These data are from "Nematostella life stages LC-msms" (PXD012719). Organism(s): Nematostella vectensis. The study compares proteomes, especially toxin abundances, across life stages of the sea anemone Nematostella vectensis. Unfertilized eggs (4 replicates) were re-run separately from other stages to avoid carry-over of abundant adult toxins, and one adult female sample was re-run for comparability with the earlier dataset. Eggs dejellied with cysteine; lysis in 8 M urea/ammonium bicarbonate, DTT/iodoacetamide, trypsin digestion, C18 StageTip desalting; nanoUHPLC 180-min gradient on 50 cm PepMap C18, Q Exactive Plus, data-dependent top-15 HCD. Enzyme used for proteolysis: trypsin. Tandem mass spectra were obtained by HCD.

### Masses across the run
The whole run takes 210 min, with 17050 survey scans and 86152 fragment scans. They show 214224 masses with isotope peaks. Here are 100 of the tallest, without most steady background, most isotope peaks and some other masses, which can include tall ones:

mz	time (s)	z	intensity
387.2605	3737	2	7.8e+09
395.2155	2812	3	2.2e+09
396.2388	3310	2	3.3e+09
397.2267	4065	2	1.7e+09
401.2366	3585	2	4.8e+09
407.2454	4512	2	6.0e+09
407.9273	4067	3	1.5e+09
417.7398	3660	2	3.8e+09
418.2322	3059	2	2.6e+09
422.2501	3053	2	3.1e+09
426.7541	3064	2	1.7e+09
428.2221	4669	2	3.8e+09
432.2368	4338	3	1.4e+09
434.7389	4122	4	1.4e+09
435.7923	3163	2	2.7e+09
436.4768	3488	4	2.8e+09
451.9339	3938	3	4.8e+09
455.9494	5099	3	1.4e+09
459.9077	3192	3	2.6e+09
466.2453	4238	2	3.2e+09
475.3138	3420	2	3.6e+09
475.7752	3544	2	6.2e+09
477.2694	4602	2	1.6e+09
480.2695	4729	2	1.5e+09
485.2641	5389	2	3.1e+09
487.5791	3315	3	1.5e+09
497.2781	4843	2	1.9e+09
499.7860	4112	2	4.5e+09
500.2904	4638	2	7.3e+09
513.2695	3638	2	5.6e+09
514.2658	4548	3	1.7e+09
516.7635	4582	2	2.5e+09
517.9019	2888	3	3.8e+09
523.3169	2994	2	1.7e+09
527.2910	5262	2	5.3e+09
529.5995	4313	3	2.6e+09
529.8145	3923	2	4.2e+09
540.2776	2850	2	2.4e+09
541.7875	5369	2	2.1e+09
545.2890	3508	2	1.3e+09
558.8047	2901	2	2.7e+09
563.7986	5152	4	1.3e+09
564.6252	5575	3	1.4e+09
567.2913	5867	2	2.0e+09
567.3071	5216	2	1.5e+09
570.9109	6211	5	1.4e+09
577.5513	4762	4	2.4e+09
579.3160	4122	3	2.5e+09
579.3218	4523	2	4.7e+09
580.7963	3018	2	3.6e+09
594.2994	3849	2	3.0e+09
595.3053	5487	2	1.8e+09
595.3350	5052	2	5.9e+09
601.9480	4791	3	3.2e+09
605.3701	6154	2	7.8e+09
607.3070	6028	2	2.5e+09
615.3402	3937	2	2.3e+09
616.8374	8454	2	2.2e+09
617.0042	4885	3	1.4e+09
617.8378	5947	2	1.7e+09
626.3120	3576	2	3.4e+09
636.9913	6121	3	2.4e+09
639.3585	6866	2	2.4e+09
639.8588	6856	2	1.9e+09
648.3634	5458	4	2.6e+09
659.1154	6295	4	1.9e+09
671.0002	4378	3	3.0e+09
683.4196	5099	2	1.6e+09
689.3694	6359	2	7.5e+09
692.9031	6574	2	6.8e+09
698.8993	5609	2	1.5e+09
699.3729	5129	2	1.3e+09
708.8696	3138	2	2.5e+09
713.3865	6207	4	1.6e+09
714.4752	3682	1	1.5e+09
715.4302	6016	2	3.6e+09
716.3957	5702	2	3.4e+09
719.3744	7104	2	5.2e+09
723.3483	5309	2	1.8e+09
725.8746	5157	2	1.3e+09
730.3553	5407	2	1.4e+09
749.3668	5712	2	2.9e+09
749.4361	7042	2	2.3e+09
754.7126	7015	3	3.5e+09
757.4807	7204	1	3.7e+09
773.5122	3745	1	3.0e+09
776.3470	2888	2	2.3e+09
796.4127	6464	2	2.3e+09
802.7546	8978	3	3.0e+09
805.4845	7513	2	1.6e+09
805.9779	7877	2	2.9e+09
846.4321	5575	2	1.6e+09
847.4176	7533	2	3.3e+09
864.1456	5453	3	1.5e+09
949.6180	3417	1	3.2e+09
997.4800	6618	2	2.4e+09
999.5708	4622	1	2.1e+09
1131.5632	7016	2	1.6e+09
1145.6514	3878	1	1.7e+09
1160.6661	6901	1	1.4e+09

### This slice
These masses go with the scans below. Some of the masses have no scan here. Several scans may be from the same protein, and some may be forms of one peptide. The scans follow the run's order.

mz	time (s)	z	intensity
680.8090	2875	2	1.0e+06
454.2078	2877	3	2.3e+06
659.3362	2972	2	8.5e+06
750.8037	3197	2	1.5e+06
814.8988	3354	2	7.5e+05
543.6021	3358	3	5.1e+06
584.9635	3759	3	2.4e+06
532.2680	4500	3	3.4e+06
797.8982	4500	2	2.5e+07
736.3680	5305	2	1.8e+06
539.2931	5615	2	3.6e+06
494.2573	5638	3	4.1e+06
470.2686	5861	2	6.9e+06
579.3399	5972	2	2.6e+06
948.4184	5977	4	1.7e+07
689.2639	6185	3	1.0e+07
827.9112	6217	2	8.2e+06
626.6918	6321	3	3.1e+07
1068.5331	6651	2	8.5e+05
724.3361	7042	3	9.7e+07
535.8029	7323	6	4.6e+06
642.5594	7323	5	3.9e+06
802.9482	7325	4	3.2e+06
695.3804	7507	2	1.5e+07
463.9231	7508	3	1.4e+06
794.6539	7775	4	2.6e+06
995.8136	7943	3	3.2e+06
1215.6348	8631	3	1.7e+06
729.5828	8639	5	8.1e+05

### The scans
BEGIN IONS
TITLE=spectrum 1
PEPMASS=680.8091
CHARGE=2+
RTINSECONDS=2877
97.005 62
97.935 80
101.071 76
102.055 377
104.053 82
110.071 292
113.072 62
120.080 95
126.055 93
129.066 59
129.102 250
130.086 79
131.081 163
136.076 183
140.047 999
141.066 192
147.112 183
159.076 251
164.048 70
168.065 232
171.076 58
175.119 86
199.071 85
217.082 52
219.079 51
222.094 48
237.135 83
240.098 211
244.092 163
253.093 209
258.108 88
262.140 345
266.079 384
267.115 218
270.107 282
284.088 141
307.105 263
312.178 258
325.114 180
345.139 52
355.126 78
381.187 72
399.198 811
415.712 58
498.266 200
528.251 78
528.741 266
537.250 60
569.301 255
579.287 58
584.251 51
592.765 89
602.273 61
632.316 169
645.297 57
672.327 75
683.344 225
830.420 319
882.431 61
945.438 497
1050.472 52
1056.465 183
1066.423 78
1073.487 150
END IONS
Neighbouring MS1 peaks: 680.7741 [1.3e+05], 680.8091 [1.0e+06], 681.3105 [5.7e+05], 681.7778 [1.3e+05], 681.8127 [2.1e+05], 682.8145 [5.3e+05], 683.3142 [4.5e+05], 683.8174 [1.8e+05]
Peak annotations: 147.11 y1 | 262.14 y2 | 399.20 y3 | 498.27 y4 | 569.30 y5 | 683.34 y6 | 830.42 y7 | 415.71 y7 2+ | 945.44 y8 | 1073.49 y9 | 537.25 y9 2+ | 645.30 y11 2+ | 159.08 b2 | 129.10 y1-H2O | 130.09 y1-NH3 | 381.19 y3-H2O | 1056.47 y9-NH3 | 528.25 y9-H2O 2+ | 528.74 y9-NH3 2+ | 592.77 y10-H2O 2+ | 141.07 b2-H2O | 270.11 b3-H2O | 131.08 a2 | 199.07 internal SE-H2O | 217.08 internal SE | 237.14 internal VH | 240.10 internal EQ-H2O | 244.09 internal QD | 253.09 internal HD | 258.11 internal EQ | 345.14 internal SEQ | 101.07 immonium Q | 102.06 immonium E | 110.07 immonium H | 120.08 immonium F
Proposed peptide: ASEQDFNAVHDK
Match probability: 99%
Other contenders: none in contention
Protein: Lysine--tRNA ligase (NEMVEDRAFT_v1g228574, A7RR97)

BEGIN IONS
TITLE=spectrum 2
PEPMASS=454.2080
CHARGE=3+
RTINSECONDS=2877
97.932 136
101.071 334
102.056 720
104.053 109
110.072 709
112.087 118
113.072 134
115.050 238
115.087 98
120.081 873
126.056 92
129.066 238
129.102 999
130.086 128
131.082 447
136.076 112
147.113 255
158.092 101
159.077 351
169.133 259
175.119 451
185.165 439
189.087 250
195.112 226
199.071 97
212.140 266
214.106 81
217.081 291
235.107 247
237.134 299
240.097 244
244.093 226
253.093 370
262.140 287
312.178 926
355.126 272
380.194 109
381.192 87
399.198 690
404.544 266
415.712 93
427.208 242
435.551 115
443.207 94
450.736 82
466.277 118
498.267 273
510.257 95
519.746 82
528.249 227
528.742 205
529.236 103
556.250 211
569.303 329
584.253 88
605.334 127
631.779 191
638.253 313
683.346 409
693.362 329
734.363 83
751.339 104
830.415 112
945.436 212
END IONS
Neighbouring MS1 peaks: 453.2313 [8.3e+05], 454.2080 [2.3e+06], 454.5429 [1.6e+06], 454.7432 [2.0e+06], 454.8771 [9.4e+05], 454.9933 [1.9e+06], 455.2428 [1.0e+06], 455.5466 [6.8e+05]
Same neutral mass as scan 1, at another charge and at about the same time. Shared peaks include that scan's y2, y3, y4, y5, y6, y7, y7 2+ and y8.
Peak annotations: 147.11 y1 | 262.14 y2 | 399.20 y3 | 498.27 y4 | 569.30 y5 | 683.35 y6 | 830.42 y7 | 415.71 y7 2+ | 945.44 y8 | 159.08 b2 | 129.10 y1-H2O | 130.09 y1-NH3 | 381.19 y3-H2O | 528.25 y9-H2O 2+ | 528.74 y9-NH3 2+ | 131.08 a2 | 101.07 immonium Q | 102.06 immonium E | 110.07 immonium H | 120.08 immonium F
Proposed peptide: ASEQDFNAVHDK
Match probability: 99%
Other contenders: none in contention
Protein: Lysine--tRNA ligase (NEMVEDRAFT_v1g228574, A7RR97)

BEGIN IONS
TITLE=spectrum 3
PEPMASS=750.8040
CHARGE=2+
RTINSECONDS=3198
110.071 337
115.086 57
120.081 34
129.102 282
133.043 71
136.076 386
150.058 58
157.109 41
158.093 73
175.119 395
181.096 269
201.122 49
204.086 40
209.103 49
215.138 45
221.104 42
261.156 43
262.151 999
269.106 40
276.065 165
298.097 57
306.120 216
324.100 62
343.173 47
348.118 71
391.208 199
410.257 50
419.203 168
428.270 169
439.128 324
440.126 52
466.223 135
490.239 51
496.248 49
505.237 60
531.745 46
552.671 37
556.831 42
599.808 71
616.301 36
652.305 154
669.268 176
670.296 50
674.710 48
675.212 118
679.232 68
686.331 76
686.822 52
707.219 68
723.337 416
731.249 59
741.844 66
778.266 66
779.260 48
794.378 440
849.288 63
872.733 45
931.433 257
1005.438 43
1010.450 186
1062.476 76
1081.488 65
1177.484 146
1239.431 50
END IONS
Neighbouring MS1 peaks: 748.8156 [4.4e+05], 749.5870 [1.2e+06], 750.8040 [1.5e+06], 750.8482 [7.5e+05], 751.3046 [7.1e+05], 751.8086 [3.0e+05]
Peak annotations: 175.12 y1 | 262.15 y2 | 505.24 y4 | 652.31 y5 | 723.34 y6 | 794.38 y7 | 931.43 y8 | 466.22 y8 2+ | 1062.48 y9 | 531.75 y9 2+ | 1177.48 y10 | 669.27 y11 2+ | 324.10 b2 | 439.13 b3 | 707.22 b5 | 778.27 b6 | 849.29 b7 | 157.11 y1-H2O | 158.09 y1-NH3 | 679.23 a5 | 209.10 internal HA | 269.11 internal MH | 276.07 internal C(cam)D | 110.07 immonium H | 120.08 immonium F | 133.04 immonium C(cam) | 136.08 immonium Y
Proposed peptide: YC(cam)DMHAAFQDSR
Match probability: 99%
Other contenders: none in contention
Protein: Alpha-soluble NSF attachment protein (NEMVEDRAFT_v1g174745, A7SV93)

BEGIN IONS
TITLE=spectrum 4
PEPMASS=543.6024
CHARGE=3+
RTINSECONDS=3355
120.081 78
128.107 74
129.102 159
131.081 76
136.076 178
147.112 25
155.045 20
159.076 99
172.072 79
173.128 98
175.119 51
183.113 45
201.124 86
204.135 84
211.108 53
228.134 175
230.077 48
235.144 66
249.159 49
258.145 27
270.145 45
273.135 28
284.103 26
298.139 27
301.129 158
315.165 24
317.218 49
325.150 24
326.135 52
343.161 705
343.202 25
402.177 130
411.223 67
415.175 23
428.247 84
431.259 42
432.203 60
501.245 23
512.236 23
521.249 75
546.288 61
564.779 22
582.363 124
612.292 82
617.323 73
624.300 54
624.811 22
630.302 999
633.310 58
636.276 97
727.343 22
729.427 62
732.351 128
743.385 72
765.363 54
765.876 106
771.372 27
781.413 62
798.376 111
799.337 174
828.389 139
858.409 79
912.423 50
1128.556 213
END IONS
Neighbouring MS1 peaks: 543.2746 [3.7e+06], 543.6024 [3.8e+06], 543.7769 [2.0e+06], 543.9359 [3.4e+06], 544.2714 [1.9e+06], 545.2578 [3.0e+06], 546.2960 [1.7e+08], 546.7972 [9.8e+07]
Peak annotations: 147.11 y1 | 204.14 y2 | 317.22 y3 | 431.26 y4 | 546.29 y5 | 617.32 y6 | 732.35 y7 | 1128.56 y11 | 564.78 y11 2+ | 633.31 y12 2+ | 765.36 y14 2+ | 201.12 b2 | 501.25 b4 | 727.34 b6 | 798.38 b7 | 129.10 y1-H2O | 624.30 y12-H2O 2+ | 183.11 b2-H2O | 173.13 a2 | 298.14 internal PEA | 343.16 internal DNL | 402.18 internal TYH | 512.24 internal PEAVD | 136.08 immonium Y
Proposed peptide: VTYHPEAVDADNLGK
Match probability: 99%
Other contenders: none in contention
Protein: Lysine--tRNA ligase (NEMVEDRAFT_v1g228574, A7RR97)

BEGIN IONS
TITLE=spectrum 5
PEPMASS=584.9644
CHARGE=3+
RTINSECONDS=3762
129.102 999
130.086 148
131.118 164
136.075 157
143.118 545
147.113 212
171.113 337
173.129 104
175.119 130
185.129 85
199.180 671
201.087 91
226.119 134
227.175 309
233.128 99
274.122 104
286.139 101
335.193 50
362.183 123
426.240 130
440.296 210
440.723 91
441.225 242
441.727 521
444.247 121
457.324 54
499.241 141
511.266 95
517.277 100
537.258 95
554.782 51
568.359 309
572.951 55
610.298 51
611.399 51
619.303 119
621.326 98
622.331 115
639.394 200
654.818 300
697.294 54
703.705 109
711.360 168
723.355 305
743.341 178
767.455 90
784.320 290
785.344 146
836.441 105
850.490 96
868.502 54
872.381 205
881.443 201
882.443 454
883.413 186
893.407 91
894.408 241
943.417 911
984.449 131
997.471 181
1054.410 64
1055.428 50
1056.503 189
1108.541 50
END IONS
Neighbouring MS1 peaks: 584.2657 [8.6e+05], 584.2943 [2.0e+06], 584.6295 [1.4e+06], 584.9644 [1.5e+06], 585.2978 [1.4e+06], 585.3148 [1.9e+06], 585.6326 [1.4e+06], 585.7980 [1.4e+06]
Peak annotations: 147.11 y1 | 697.29 y5 | 784.32 y6 | 984.45 y8 | 440.30 b4 | 568.36 b5 | 639.39 b6 | 767.46 b7 | 868.50 b8 | 129.10 y1-H2O | 130.09 y1-NH3 | 850.49 b8-H2O | 426.24 b8-NH3 2+ | 611.40 a6
Proposed peptide: RLGIQAQTVSC(cam)DFQK as its M+2 isotope
Match probability: 90%
Other contenders: none in contention
Protein: Proteasome subunit beta (NEMVEDRAFT_v1g99390, A7S085)

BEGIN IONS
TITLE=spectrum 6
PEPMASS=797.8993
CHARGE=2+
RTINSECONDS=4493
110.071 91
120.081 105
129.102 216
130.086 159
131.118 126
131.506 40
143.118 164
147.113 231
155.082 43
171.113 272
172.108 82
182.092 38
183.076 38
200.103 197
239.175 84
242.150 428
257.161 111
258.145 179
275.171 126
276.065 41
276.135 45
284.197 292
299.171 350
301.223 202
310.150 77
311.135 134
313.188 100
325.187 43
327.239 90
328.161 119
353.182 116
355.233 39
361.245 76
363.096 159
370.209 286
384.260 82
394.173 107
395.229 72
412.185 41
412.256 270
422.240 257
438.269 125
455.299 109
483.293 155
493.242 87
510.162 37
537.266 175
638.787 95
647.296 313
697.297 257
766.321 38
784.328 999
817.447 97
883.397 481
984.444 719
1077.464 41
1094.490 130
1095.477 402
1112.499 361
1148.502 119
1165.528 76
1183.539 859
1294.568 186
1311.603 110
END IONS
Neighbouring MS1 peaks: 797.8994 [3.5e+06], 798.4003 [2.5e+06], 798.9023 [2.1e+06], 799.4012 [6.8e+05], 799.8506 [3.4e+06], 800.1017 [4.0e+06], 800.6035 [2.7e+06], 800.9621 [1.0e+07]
Peak annotations: 147.11 y1 | 275.17 y2 | 422.24 y3 | 537.27 y4 | 697.30 y5 | 784.33 y6 | 883.40 y7 | 984.44 y8 | 1112.50 y9 | 1183.54 y10 | 1311.60 y11 | 171.11 b2 | 284.20 b3 | 412.26 b4 | 483.29 b5 | 129.10 y1-H2O | 130.09 y1-NH3 | 257.16 y2-H2O | 258.15 y2-NH3 | 766.32 y6-H2O | 1094.49 y9-H2O | 1095.48 y9-NH3 | 1165.53 y10-H2O | 1294.57 y11-NH3 | 647.30 y11-H2O 2+ | 395.23 b4-NH3 | 143.12 a2 | 384.26 a4 | 455.30 a5 | 172.11 internal QA-CO | 200.10 internal QA | 242.15 internal IQ | 276.07 internal C(cam)D | 276.14 internal FQ | 299.17 internal GIQ | 313.19 internal IQA | 328.16 internal QAQ | 363.10 internal SC(cam)D | 370.21 internal GIQA | 510.16 internal SC(cam)DF | 120.08 immonium F
Proposed peptide: LGIQAQTVSC(cam)DFQK
Match probability: 99%
Other contenders: none in contention
Protein: Proteasome subunit beta (NEMVEDRAFT_v1g99390, A7S085)

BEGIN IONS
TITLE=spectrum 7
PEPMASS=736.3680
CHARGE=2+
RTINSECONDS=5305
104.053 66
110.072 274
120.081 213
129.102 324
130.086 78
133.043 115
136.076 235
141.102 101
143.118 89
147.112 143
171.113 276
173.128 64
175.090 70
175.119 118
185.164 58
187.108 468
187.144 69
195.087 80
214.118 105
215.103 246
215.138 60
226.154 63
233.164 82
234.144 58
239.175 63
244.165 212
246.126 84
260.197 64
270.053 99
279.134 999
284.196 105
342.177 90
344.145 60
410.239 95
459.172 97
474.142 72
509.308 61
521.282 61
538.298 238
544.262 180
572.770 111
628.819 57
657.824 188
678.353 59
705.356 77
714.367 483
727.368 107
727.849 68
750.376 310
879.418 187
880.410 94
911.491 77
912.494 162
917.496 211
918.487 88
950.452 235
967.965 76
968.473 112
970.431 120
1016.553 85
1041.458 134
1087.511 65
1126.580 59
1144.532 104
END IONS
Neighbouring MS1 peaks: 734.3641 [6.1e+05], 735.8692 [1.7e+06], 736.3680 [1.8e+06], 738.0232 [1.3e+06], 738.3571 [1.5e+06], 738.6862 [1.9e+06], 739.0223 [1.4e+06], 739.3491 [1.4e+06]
Peak annotations: 147.11 y1 | 234.14 y2 | 970.43 y8 | 1041.46 y9 | 171.11 b2 | 284.20 b3 | 129.10 y1-H2O | 130.09 y1-NH3 | 143.12 a2 | 727.37 precursor-H2O 2+ | 727.85 precursor-NH3 2+ | 104.05 immonium M | 120.08 immonium F | 136.08 immonium Y
Proposed peptide: VALFAAQMENYSK
Match probability: 99%
Other contenders: none in contention
Protein: Alpha-soluble NSF attachment protein (NEMVEDRAFT_v1g174745, A7SV93)

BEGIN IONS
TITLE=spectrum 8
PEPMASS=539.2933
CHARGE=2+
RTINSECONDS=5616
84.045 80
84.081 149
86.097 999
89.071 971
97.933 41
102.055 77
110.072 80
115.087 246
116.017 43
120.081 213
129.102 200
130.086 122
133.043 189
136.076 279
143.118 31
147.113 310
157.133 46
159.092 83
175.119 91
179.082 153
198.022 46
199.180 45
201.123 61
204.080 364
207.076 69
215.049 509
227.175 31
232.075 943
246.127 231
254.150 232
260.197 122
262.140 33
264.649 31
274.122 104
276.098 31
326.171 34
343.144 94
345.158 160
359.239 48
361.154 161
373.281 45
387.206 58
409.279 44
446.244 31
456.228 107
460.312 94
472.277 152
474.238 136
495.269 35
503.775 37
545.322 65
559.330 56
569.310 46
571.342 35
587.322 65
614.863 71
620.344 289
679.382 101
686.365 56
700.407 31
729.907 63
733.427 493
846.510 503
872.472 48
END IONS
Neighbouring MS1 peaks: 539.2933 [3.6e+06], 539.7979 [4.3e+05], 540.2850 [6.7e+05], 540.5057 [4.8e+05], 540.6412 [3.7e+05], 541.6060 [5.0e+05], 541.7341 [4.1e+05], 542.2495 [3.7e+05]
Peak annotations: 147.11 y1 | 260.20 y2 | 373.28 y3 | 460.31 y4 | 620.34 y5 | 733.43 y6 | 846.51 y7 | 503.78 y8 2+ | 232.08 b2 | 345.16 b3 | 129.10 y1-H2O | 130.09 y1-NH3 | 204.08 a2 | 199.18 internal LL-CO | 201.12 internal SL | 227.18 internal LL | 246.13 internal C(cam)L-CO | 274.12 internal C(cam)L | 343.14 internal LC(cam)S-H2O | 361.15 internal LC(cam)S | 387.21 internal C(cam)LL | 474.24 internal LLC(cam)S | 84.08 immonium K-NH3 | 86.10 immonium L/I | 133.04 immonium C(cam)
Proposed peptide: AC(cam)LLC(cam)SLIK
Match probability: 99%
Other contenders: none in contention
Protein: Transcription elongation factor SPT4 (NEMVEDRAFT_v1g185016, A7S2Z5)

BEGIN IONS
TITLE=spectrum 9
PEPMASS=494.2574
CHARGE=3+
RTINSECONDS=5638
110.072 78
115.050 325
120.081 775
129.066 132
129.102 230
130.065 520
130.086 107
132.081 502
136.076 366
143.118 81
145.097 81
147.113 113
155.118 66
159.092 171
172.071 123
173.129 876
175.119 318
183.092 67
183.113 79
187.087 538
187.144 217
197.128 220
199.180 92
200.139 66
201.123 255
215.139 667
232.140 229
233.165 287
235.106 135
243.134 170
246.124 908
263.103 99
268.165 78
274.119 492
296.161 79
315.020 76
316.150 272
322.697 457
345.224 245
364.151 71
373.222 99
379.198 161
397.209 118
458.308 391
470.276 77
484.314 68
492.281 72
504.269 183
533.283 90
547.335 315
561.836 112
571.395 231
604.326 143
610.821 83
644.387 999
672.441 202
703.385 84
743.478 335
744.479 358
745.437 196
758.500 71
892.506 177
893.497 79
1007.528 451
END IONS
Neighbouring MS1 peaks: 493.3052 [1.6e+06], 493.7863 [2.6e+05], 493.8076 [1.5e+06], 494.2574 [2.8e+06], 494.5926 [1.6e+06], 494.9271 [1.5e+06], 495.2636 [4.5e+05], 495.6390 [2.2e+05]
Peak annotations: 175.12 y1 | 547.34 y4 | 644.39 y5 | 322.70 y5 2+ | 745.44 y6 | 373.22 y6 2+ | 892.51 y7 | 1007.53 y8 | 504.27 y8 2+ | 604.33 y10 2+ | 274.12 b2 | 246.12 a2 | 296.16 internal TPP | 316.15 internal TVD | 364.15 internal DFT | 470.28 internal PPFK | 120.08 immonium F | 159.09 immonium W
Proposed peptide: SWTVDFTPPFKR
Match probability: 99%
Other contenders: none in contention
Protein: Lysine--tRNA ligase (NEMVEDRAFT_v1g228574, A7RR97)

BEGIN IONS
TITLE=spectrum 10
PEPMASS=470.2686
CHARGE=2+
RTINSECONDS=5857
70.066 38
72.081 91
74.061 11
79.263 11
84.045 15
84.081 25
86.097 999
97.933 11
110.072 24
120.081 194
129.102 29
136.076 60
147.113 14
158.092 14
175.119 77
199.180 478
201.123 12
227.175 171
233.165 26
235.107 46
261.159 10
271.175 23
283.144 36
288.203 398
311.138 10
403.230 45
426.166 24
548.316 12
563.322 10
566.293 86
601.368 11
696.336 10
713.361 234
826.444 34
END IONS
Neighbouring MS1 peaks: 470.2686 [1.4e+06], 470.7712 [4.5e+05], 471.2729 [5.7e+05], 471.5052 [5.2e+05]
Peak annotations: 175.12 y1 | 288.20 y2 | 403.23 y3 | 566.29 y4 | 713.36 y5 | 826.44 y6 | 227.18 b2 | 158.09 y1-NH3 | 271.18 y2-NH3 | 696.34 y5-NH3 | 199.18 a2 | 233.17 internal LF-CO | 261.16 internal LF | 283.14 internal FY-CO | 311.14 internal FY | 426.17 internal FYD | 86.10 immonium L/I | 120.08 immonium F | 136.08 immonium Y
Proposed peptide: LLFYDLR
Match probability: 99%
Other contenders: none in contention
Protein: Lysine--tRNA ligase (NEMVEDRAFT_v1g228574, A7RR97)

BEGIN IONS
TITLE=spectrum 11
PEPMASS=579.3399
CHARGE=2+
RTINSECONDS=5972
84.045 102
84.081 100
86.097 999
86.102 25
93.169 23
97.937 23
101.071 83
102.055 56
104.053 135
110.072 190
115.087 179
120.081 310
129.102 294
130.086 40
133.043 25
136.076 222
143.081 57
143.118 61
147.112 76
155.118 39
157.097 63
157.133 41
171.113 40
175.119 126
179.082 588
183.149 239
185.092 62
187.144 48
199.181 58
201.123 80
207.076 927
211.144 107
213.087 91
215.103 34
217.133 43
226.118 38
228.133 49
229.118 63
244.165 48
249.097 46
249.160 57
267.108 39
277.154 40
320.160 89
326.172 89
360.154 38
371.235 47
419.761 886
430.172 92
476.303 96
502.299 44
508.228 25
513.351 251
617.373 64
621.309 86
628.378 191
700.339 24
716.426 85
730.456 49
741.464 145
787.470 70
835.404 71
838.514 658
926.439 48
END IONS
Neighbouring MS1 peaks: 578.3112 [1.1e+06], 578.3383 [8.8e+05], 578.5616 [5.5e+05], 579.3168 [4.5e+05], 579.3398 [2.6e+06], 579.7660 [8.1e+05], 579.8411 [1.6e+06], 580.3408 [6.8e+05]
Peak annotations: no ion series assigned
Proposed peptide: unassigned

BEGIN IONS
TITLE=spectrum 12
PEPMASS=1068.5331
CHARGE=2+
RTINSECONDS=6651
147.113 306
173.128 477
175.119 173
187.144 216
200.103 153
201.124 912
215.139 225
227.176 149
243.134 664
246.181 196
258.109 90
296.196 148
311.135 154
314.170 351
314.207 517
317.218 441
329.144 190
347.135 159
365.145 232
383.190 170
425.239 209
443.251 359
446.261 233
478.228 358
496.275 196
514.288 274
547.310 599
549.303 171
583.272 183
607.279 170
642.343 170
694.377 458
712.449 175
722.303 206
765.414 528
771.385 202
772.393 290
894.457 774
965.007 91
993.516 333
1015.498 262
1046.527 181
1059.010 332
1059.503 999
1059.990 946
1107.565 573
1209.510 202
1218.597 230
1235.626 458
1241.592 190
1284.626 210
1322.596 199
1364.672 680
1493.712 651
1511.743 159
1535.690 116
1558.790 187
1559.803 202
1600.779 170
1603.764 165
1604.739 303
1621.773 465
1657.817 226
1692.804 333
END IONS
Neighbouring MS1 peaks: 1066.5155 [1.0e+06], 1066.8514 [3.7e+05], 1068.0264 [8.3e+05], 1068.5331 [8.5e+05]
Peak annotations: 147.11 y1 | 246.18 y2 | 317.22 y3 | 446.26 y4 | 547.31 y5 | 694.38 y6 | 765.41 y7 | 894.46 y8 | 993.52 y9 | 1107.57 y10 | 1235.63 y11 | 1364.67 y12 | 1493.71 y13 | 1621.77 y14 | 1692.80 y15 | 201.12 b2 | 314.21 b3 | 443.25 b4 | 514.29 b5 | 642.34 b6 | 771.39 b7 | 1241.59 b11 | 1218.60 y11-NH3 | 1603.76 y14-H2O | 1604.74 y14-NH3 | 1015.50 y18-H2O 2+ | 296.20 b3-H2O | 425.24 b4-H2O | 496.28 b5-H2O | 173.13 a2 | 200.10 internal AQ | 215.14 internal LE-CO | 227.18 internal LL | 243.13 internal LE | 258.11 internal QE | 311.14 internal EAQ-H2O | 314.17 internal LEA | 329.14 internal EAQ | 772.39 b7 13C
Proposed peptide: SLLEAQEEQNVEAFTEAVK as its M+1 isotope
Match probability: 99%
Other contenders: none in contention
Protein: Alpha-soluble NSF attachment protein (NEMVEDRAFT_v1g174745, A7SV93)

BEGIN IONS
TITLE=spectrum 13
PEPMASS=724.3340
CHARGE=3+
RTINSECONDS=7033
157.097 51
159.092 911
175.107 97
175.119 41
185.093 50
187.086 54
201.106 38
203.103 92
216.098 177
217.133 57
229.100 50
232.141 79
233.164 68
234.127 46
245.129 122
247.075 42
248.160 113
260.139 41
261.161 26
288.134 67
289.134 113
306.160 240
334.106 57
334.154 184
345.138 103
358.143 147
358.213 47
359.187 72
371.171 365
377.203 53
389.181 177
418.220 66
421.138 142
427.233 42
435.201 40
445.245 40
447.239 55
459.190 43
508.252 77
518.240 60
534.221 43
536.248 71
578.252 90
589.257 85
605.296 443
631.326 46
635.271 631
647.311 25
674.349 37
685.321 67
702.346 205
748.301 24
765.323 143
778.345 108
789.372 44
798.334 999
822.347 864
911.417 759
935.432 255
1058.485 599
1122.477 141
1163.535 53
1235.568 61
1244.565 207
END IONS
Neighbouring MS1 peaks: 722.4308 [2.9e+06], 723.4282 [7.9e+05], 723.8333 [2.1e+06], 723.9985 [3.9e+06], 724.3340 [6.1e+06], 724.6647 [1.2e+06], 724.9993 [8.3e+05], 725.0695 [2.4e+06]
Peak annotations: 248.16 y2 | 377.20 y3 | 605.30 y5 | 765.32 y6 | 822.35 y7 | 935.43 y8 | 1163.54 y10 | 216.10 b2 | 345.14 b3 | 589.26 b5 | 702.35 b6 | 789.37 b7 | 1122.48 b10 | 1235.57 b11 | 359.19 y3-H2O | 748.30 y6-NH3 | 685.32 b6-NH3 | 674.35 a6 | 334.11 internal SMD | 358.14 internal PME | 358.21 internal PFI | 421.14 internal SSMD | 445.25 internal PFIS | 459.19 internal PMET
Proposed peptide: TNEPFISSMDLIGC(cam)PMETK as its M+1 isotope
Match probability: 99%
Other contenders: none in contention
Protein: Proteasome subunit beta (NEMVEDRAFT_v1g99390, A7S085)

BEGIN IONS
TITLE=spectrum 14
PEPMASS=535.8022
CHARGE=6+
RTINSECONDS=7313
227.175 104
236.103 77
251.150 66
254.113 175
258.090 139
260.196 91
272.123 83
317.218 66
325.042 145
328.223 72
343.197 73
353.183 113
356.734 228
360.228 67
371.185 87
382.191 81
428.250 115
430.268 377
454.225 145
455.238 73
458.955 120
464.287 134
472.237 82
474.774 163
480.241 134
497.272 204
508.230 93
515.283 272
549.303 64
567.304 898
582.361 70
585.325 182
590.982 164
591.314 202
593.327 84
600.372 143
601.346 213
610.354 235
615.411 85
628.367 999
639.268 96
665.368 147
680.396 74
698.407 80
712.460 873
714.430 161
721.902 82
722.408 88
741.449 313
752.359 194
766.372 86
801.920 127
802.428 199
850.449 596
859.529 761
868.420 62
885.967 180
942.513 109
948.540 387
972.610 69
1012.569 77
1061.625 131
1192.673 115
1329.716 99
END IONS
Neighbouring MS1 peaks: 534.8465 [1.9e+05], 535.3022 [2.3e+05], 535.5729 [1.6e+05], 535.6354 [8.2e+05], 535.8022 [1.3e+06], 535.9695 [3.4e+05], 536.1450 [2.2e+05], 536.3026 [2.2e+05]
Peak annotations: 260.20 y2 | 317.22 y3 | 464.29 y4 | 601.35 y5 | 714.43 y6 | 948.54 y8 | 474.77 y8 2+ | 1061.63 y9 | 1192.67 y10 | 1329.72 y11 | 665.37 y11 2+ | 721.90 y12 2+ | 801.92 y13 2+ | 850.45 y14 2+ | 567.30 y14 3+ | 885.97 y15 2+ | 590.98 y15 3+ | 942.51 y16 2+ | 428.25 b4 | 515.28 b5 | 628.37 b6 | 741.45 b7 | 1012.57 b10 | 497.27 b5-H2O | 610.35 b6-H2O | 600.37 a6 | 227.18 internal IL | 251.15 internal LH | 254.11 internal PSS-H2O | 258.09 internal PC(cam) | 272.12 internal PSS | 328.22 internal TLL | 382.19 internal LHM | 455.24 internal LHFG | 472.24 internal PSSVT | 508.23 internal PC(cam)LH | 585.33 internal PSSVTL | 752.36 internal PC(cam)LHML | 591.31 y15 3+ 13C | 722.41 y12 2+ 13C | 802.43 y13 2+ 13C
Proposed peptide: KGELSILPSSVTLLAPC(cam)LHMLPHLHFGLK as its M+1 isotope
Match probability: 99%
Other contenders: none in contention
Protein: Lysine--tRNA ligase (NEMVEDRAFT_v1g228574, A7RR97)

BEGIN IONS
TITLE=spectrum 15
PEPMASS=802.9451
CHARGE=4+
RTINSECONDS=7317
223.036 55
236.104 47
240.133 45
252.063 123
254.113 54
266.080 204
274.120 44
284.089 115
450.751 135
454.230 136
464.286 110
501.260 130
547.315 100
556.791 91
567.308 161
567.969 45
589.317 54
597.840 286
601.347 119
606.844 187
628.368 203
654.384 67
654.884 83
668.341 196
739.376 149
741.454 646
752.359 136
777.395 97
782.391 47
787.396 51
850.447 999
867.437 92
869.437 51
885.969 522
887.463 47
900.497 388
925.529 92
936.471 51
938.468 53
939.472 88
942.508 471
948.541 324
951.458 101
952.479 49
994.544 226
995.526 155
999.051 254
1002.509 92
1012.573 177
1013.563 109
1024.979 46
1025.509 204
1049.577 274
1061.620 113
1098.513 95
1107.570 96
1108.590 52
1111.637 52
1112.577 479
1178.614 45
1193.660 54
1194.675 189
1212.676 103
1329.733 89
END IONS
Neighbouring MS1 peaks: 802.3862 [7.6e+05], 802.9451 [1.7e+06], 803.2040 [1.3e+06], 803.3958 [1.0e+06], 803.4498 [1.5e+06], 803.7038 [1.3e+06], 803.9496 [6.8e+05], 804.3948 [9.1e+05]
Peak annotations: 464.29 y4 | 601.35 y5 | 948.54 y8 | 1061.62 y9 | 1329.73 y11 | 850.45 y14 2+ | 567.31 y14 3+ | 885.97 y15 2+ | 942.51 y16 2+ | 999.05 y17 2+ | 1049.58 y18 2+ | 628.37 b6 | 741.45 b7 | 925.53 b9 | 1012.57 b10 | 1111.64 b11 | 1212.68 b12 | 606.84 b12 2+ | 994.54 b10-H2O | 995.53 b10-NH3 | 547.32 b11-H2O 2+ | 1194.68 b12-H2O | 597.84 b12-H2O 2+ | 654.38 b13-H2O 2+ | 654.88 b13-NH3 2+ | 274.12 internal C(cam)L | 752.36 internal PC(cam)LHML
Proposed peptide: KGELSILPSSVTLLAPC(cam)LHMLPHLHFGLK
Match probability: 99%
Other contenders: none in contention
Protein: Lysine--tRNA ligase (NEMVEDRAFT_v1g228574, A7RR97)

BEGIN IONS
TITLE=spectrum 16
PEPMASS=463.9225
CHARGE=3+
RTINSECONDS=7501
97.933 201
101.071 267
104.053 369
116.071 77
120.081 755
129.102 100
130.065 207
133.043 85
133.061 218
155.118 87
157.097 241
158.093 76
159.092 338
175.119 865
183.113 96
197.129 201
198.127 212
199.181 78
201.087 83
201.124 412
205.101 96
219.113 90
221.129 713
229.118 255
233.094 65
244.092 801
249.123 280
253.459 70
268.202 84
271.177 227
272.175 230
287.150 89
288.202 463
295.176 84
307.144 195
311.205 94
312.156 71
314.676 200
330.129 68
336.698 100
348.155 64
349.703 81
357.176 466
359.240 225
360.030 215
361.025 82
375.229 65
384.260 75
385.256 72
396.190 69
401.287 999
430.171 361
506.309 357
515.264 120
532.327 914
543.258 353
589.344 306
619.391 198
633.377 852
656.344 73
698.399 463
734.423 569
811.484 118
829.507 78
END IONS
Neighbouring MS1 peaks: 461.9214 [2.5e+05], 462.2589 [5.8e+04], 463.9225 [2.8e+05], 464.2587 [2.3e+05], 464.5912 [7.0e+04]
Peak annotations: 175.12 y1 | 288.20 y2 | 401.29 y3 | 532.33 y4 | 633.38 y5 | 734.42 y6 | 229.12 b2 | 357.18 b3 | 543.26 b4 | 656.34 b5 | 158.09 y1-NH3 | 271.18 y2-NH3 | 384.26 y3-NH3 | 829.51 y7-H2O | 201.12 a2 | 515.26 a4 | 205.10 internal TM-CO | 233.09 internal TM | 244.09 internal DQ | 430.17 internal DQW | 101.07 immonium Q | 104.05 immonium M | 159.09 immonium W
Proposed peptide: IDQWLTTMLLR
Match probability: 99%
Other contenders: none in contention
Protein: Alpha-soluble NSF attachment protein (NEMVEDRAFT_v1g174745, A7SV93)

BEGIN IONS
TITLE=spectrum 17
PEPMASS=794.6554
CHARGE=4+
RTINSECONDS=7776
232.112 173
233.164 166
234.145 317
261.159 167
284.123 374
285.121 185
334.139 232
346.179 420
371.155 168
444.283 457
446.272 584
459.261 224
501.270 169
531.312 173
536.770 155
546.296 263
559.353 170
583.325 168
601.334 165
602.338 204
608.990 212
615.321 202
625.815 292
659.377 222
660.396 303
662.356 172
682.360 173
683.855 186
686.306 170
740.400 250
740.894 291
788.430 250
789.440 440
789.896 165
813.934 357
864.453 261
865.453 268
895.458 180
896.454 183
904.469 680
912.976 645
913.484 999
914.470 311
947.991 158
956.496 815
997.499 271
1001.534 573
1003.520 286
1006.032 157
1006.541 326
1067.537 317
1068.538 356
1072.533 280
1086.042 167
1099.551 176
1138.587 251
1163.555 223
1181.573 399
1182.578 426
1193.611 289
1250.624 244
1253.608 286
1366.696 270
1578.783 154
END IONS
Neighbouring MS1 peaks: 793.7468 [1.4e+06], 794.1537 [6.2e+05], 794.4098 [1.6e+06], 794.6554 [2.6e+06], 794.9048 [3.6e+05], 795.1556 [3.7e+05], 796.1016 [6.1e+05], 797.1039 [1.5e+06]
Peak annotations: 234.15 y2 | 444.28 y4 | 531.31 y5 | 662.36 y6 | 904.47 y8 | 1001.53 y9 | 501.27 y9 2+ | 1138.59 y10 | 1253.61 y11 | 1366.70 y12 | 683.86 y12 2+ | 740.40 y13 2+ | 813.93 y14 2+ | 864.45 y15 2+ | 912.98 y16 2+ | 608.99 y16 3+ | 956.50 y17 2+ | 1006.03 y18 2+ | 1086.04 y19 2+ | 1193.61 y21 2+ | 546.30 b5 | 659.38 b6 | 788.43 b7 | 1003.52 b9 | 1163.56 b10 | 947.99 y17-NH3 2+ | 789.90 precursor-NH3 4+ | 233.16 internal FL-CO | 261.16 internal FL | 334.14 internal GEF | 346.18 internal PTF | 459.26 internal PTFI | 789.44 b7 13C | 913.48 y16 2+ 13C | 1006.54 y18 2+ 13C
Proposed peptide: LVGEFLESQC(cam)VSPTFIIDHPEIMSPLSK as its M+2 isotope
Match probability: 99%
Other contenders: none in contention
Protein: Lysine--tRNA ligase (NEMVEDRAFT_v1g228574, A7RR97)

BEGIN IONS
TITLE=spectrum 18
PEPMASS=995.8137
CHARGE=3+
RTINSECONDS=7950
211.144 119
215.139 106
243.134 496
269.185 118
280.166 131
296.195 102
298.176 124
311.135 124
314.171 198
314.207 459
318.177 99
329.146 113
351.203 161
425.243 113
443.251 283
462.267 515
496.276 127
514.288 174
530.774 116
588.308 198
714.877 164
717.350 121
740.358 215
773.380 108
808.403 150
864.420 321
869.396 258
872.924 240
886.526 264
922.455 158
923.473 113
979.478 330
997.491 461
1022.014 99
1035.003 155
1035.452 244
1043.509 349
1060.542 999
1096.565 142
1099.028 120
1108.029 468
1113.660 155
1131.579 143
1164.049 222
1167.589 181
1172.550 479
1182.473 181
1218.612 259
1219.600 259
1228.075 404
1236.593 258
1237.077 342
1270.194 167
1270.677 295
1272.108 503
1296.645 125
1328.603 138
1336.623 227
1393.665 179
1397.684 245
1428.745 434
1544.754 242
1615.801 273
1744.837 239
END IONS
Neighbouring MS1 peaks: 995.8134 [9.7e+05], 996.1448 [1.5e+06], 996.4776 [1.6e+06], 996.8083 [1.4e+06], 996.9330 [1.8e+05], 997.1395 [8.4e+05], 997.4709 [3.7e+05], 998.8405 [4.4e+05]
Peak annotations: 462.27 y4 | 740.36 y6 | 869.40 y7 | 997.49 y8 | 1096.57 y9 | 1167.59 y10 | 1296.65 y11 | 1397.68 y12 | 1544.75 y13 | 1615.80 y14 | 808.40 y14 2+ | 1744.84 y15 | 872.92 y15 2+ | 922.46 y16 2+ | 979.48 y17 2+ | 1043.51 y18 2+ | 1108.03 y19 2+ | 1172.55 y20 2+ | 1272.11 y22 2+ | 1336.62 y23 2+ | 314.21 b3 | 443.25 b4 | 514.29 b5 | 1035.00 y18-NH3 2+ | 1099.03 y19-H2O 2+ | 1164.05 y20-NH3 2+ | 1228.08 y21-NH3 2+ | 296.20 b3-H2O | 425.24 b4-H2O | 496.28 b5-H2O | 215.14 internal LE-CO | 243.13 internal LE | 311.14 internal EAQ-H2O | 314.17 internal LEA | 329.15 internal EAQ
Proposed peptide: SLLEAQEEQNVEAFTEAVKEYDSISR
Match probability: 99%
Other contenders: none in contention
Protein: Alpha-soluble NSF attachment protein (NEMVEDRAFT_v1g174745, A7SV93)

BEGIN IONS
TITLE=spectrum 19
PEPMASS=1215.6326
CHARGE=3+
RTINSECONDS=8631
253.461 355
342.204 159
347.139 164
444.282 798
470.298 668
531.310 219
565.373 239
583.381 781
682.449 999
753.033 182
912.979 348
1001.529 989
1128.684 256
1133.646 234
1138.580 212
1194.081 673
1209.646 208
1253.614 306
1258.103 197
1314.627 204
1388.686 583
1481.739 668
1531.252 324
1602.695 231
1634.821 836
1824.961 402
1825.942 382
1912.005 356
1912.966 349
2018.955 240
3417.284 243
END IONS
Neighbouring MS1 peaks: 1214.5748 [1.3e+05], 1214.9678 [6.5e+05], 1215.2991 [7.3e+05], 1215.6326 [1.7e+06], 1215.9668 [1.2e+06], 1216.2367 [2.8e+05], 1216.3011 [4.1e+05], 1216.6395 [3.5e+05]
Peak annotations: 444.28 y4 | 531.31 y5 | 1001.53 y9 | 1138.58 y10 | 1253.61 y11 | 1824.96 y16 | 912.98 y16 2+ | 1912.01 y17 | 1194.08 y21 2+ | 1388.69 y24 2+ | 1481.74 y26 2+ | 1531.25 y27 2+ | 342.20 b3 | 470.30 b4 | 583.38 b5 | 682.45 b6 | 1128.68 b10 | 565.37 b5-H2O | 347.14 internal C(cam)VS
Proposed peptide: LLDKLVGEFLESQ(deam)C(cam)VSPTFIIDHPEIMSPLSK as its M+1 isotope
Match probability: 75%
Other contenders: LLDKLVGEFLESQC(cam)VSPTFIIDHPEIMSPLSK as its M+2 isotope, 15%
Protein: Lysine--tRNA ligase (NEMVEDRAFT_v1g228574, A7RR97)

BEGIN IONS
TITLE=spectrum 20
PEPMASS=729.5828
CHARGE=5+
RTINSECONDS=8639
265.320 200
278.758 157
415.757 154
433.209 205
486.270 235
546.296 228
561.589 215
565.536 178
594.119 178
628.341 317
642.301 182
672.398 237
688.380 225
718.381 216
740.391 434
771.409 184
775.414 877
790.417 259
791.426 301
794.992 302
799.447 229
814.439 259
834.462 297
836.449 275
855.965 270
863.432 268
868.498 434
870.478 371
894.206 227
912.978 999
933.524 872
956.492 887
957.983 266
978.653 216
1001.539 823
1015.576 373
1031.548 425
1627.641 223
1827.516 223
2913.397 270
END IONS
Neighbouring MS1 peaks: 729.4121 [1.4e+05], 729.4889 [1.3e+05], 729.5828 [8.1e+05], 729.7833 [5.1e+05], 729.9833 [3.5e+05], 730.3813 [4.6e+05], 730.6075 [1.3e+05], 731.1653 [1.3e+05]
Peak annotations: 1001.54 y9 | 740.39 y13 2+ | 912.98 y16 2+ | 956.49 y17 2+ | 868.50 b8 | 1015.58 b9
Proposed peptide: LLDKLVGEFLESQC(cam)VSPTFIIDHPEIMSPLSK as its M+1 isotope
Match probability: 60%
Other contenders: none in contention
Protein: Lysine--tRNA ligase (NEMVEDRAFT_v1g228574, A7RR97), if the peptide is right

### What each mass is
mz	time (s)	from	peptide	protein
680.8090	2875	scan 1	ASEQDFNAVHDK	Lysine--tRNA ligase (A7RR97)
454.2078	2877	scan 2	ASEQDFNAVHDK	Lysine--tRNA ligase (A7RR97)
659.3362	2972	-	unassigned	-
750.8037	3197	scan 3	YC(cam)DMHAAFQDSR	Alpha-soluble NSF attachment protein (A7SV93)
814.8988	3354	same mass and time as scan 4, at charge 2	VTYHPEAVDADNLGK	Lysine--tRNA ligase (A7RR97)
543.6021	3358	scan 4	VTYHPEAVDADNLGK	Lysine--tRNA ligase (A7RR97)
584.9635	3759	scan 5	RLGIQAQTVSC(cam)DFQK as its M+2 isotope	Proteasome subunit beta (A7S085)
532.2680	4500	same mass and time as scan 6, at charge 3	LGIQAQTVSC(cam)DFQK	Proteasome subunit beta (A7S085)
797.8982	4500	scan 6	LGIQAQTVSC(cam)DFQK	Proteasome subunit beta (A7S085)
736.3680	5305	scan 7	VALFAAQMENYSK	Alpha-soluble NSF attachment protein (A7SV93)
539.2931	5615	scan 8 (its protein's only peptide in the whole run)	AC(cam)LLC(cam)SLIK	Transcription elongation factor SPT4 (A7S2Z5) (rests on one peptide)
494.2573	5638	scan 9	SWTVDFTPPFKR	Lysine--tRNA ligase (A7RR97)
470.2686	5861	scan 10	LLFYDLR	Lysine--tRNA ligase (A7RR97)
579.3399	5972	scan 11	unassigned	-
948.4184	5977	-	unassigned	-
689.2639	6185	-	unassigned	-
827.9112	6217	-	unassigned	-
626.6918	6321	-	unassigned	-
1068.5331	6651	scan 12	SLLEAQEEQNVEAFTEAVK as its M+1 isotope	Alpha-soluble NSF attachment protein (A7SV93)
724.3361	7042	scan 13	TNEPFISSMDLIGC(cam)PMETK as its M+1 isotope	Proteasome subunit beta (A7S085)
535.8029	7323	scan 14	KGELSILPSSVTLLAPC(cam)LHMLPHLHFGLK as its M+1 isotope	Lysine--tRNA ligase (A7RR97)
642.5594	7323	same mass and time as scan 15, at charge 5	KGELSILPSSVTLLAPC(cam)LHMLPHLHFGLK	Lysine--tRNA ligase (A7RR97)
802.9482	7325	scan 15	KGELSILPSSVTLLAPC(cam)LHMLPHLHFGLK	Lysine--tRNA ligase (A7RR97)
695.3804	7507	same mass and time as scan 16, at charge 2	IDQWLTTMLLR	Alpha-soluble NSF attachment protein (A7SV93)
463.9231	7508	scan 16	IDQWLTTMLLR	Alpha-soluble NSF attachment protein (A7SV93)
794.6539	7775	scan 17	LVGEFLESQC(cam)VSPTFIIDHPEIMSPLSK as its M+2 isotope	Lysine--tRNA ligase (A7RR97)
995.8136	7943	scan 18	SLLEAQEEQNVEAFTEAVKEYDSISR	Alpha-soluble NSF attachment protein (A7SV93)
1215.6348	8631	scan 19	LLDKLVGEFLESQ(deam)C(cam)VSPTFIIDHPEIMSPLSK as its M+1 isotope (uncertain)	Lysine--tRNA ligase (A7RR97)
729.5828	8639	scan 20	LLDKLVGEFLESQC(cam)VSPTFIIDHPEIMSPLSK as its M+1 isotope (uncertain)	Lysine--tRNA ligase (A7RR97), if the peptide is right

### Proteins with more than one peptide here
- Scans 1, 2, 4, 9, 10, 14, 15, 17 and 19: 7 peptides of Lysine--tRNA ligase (NEMVEDRAFT_v1g228574, A7RR97). These scans cover residues 116-122, 136-147, 165-193, 343-369 and 419-450 of its 569 residues. Scan 20 may belong here too.
- Scans 3, 7, 12, 16 and 18: 5 peptides of Alpha-soluble NSF attachment protein (NEMVEDRAFT_v1g174745, A7SV93). These scans cover residues 165-177, 225-236 and 243-279 of its 291 residues.
- Scans 5, 6 and 13: 3 peptides of Proteasome subunit beta (NEMVEDRAFT_v1g99390, A7S085). These scans cover residues 27-41 and 116-134 of its 205 residues.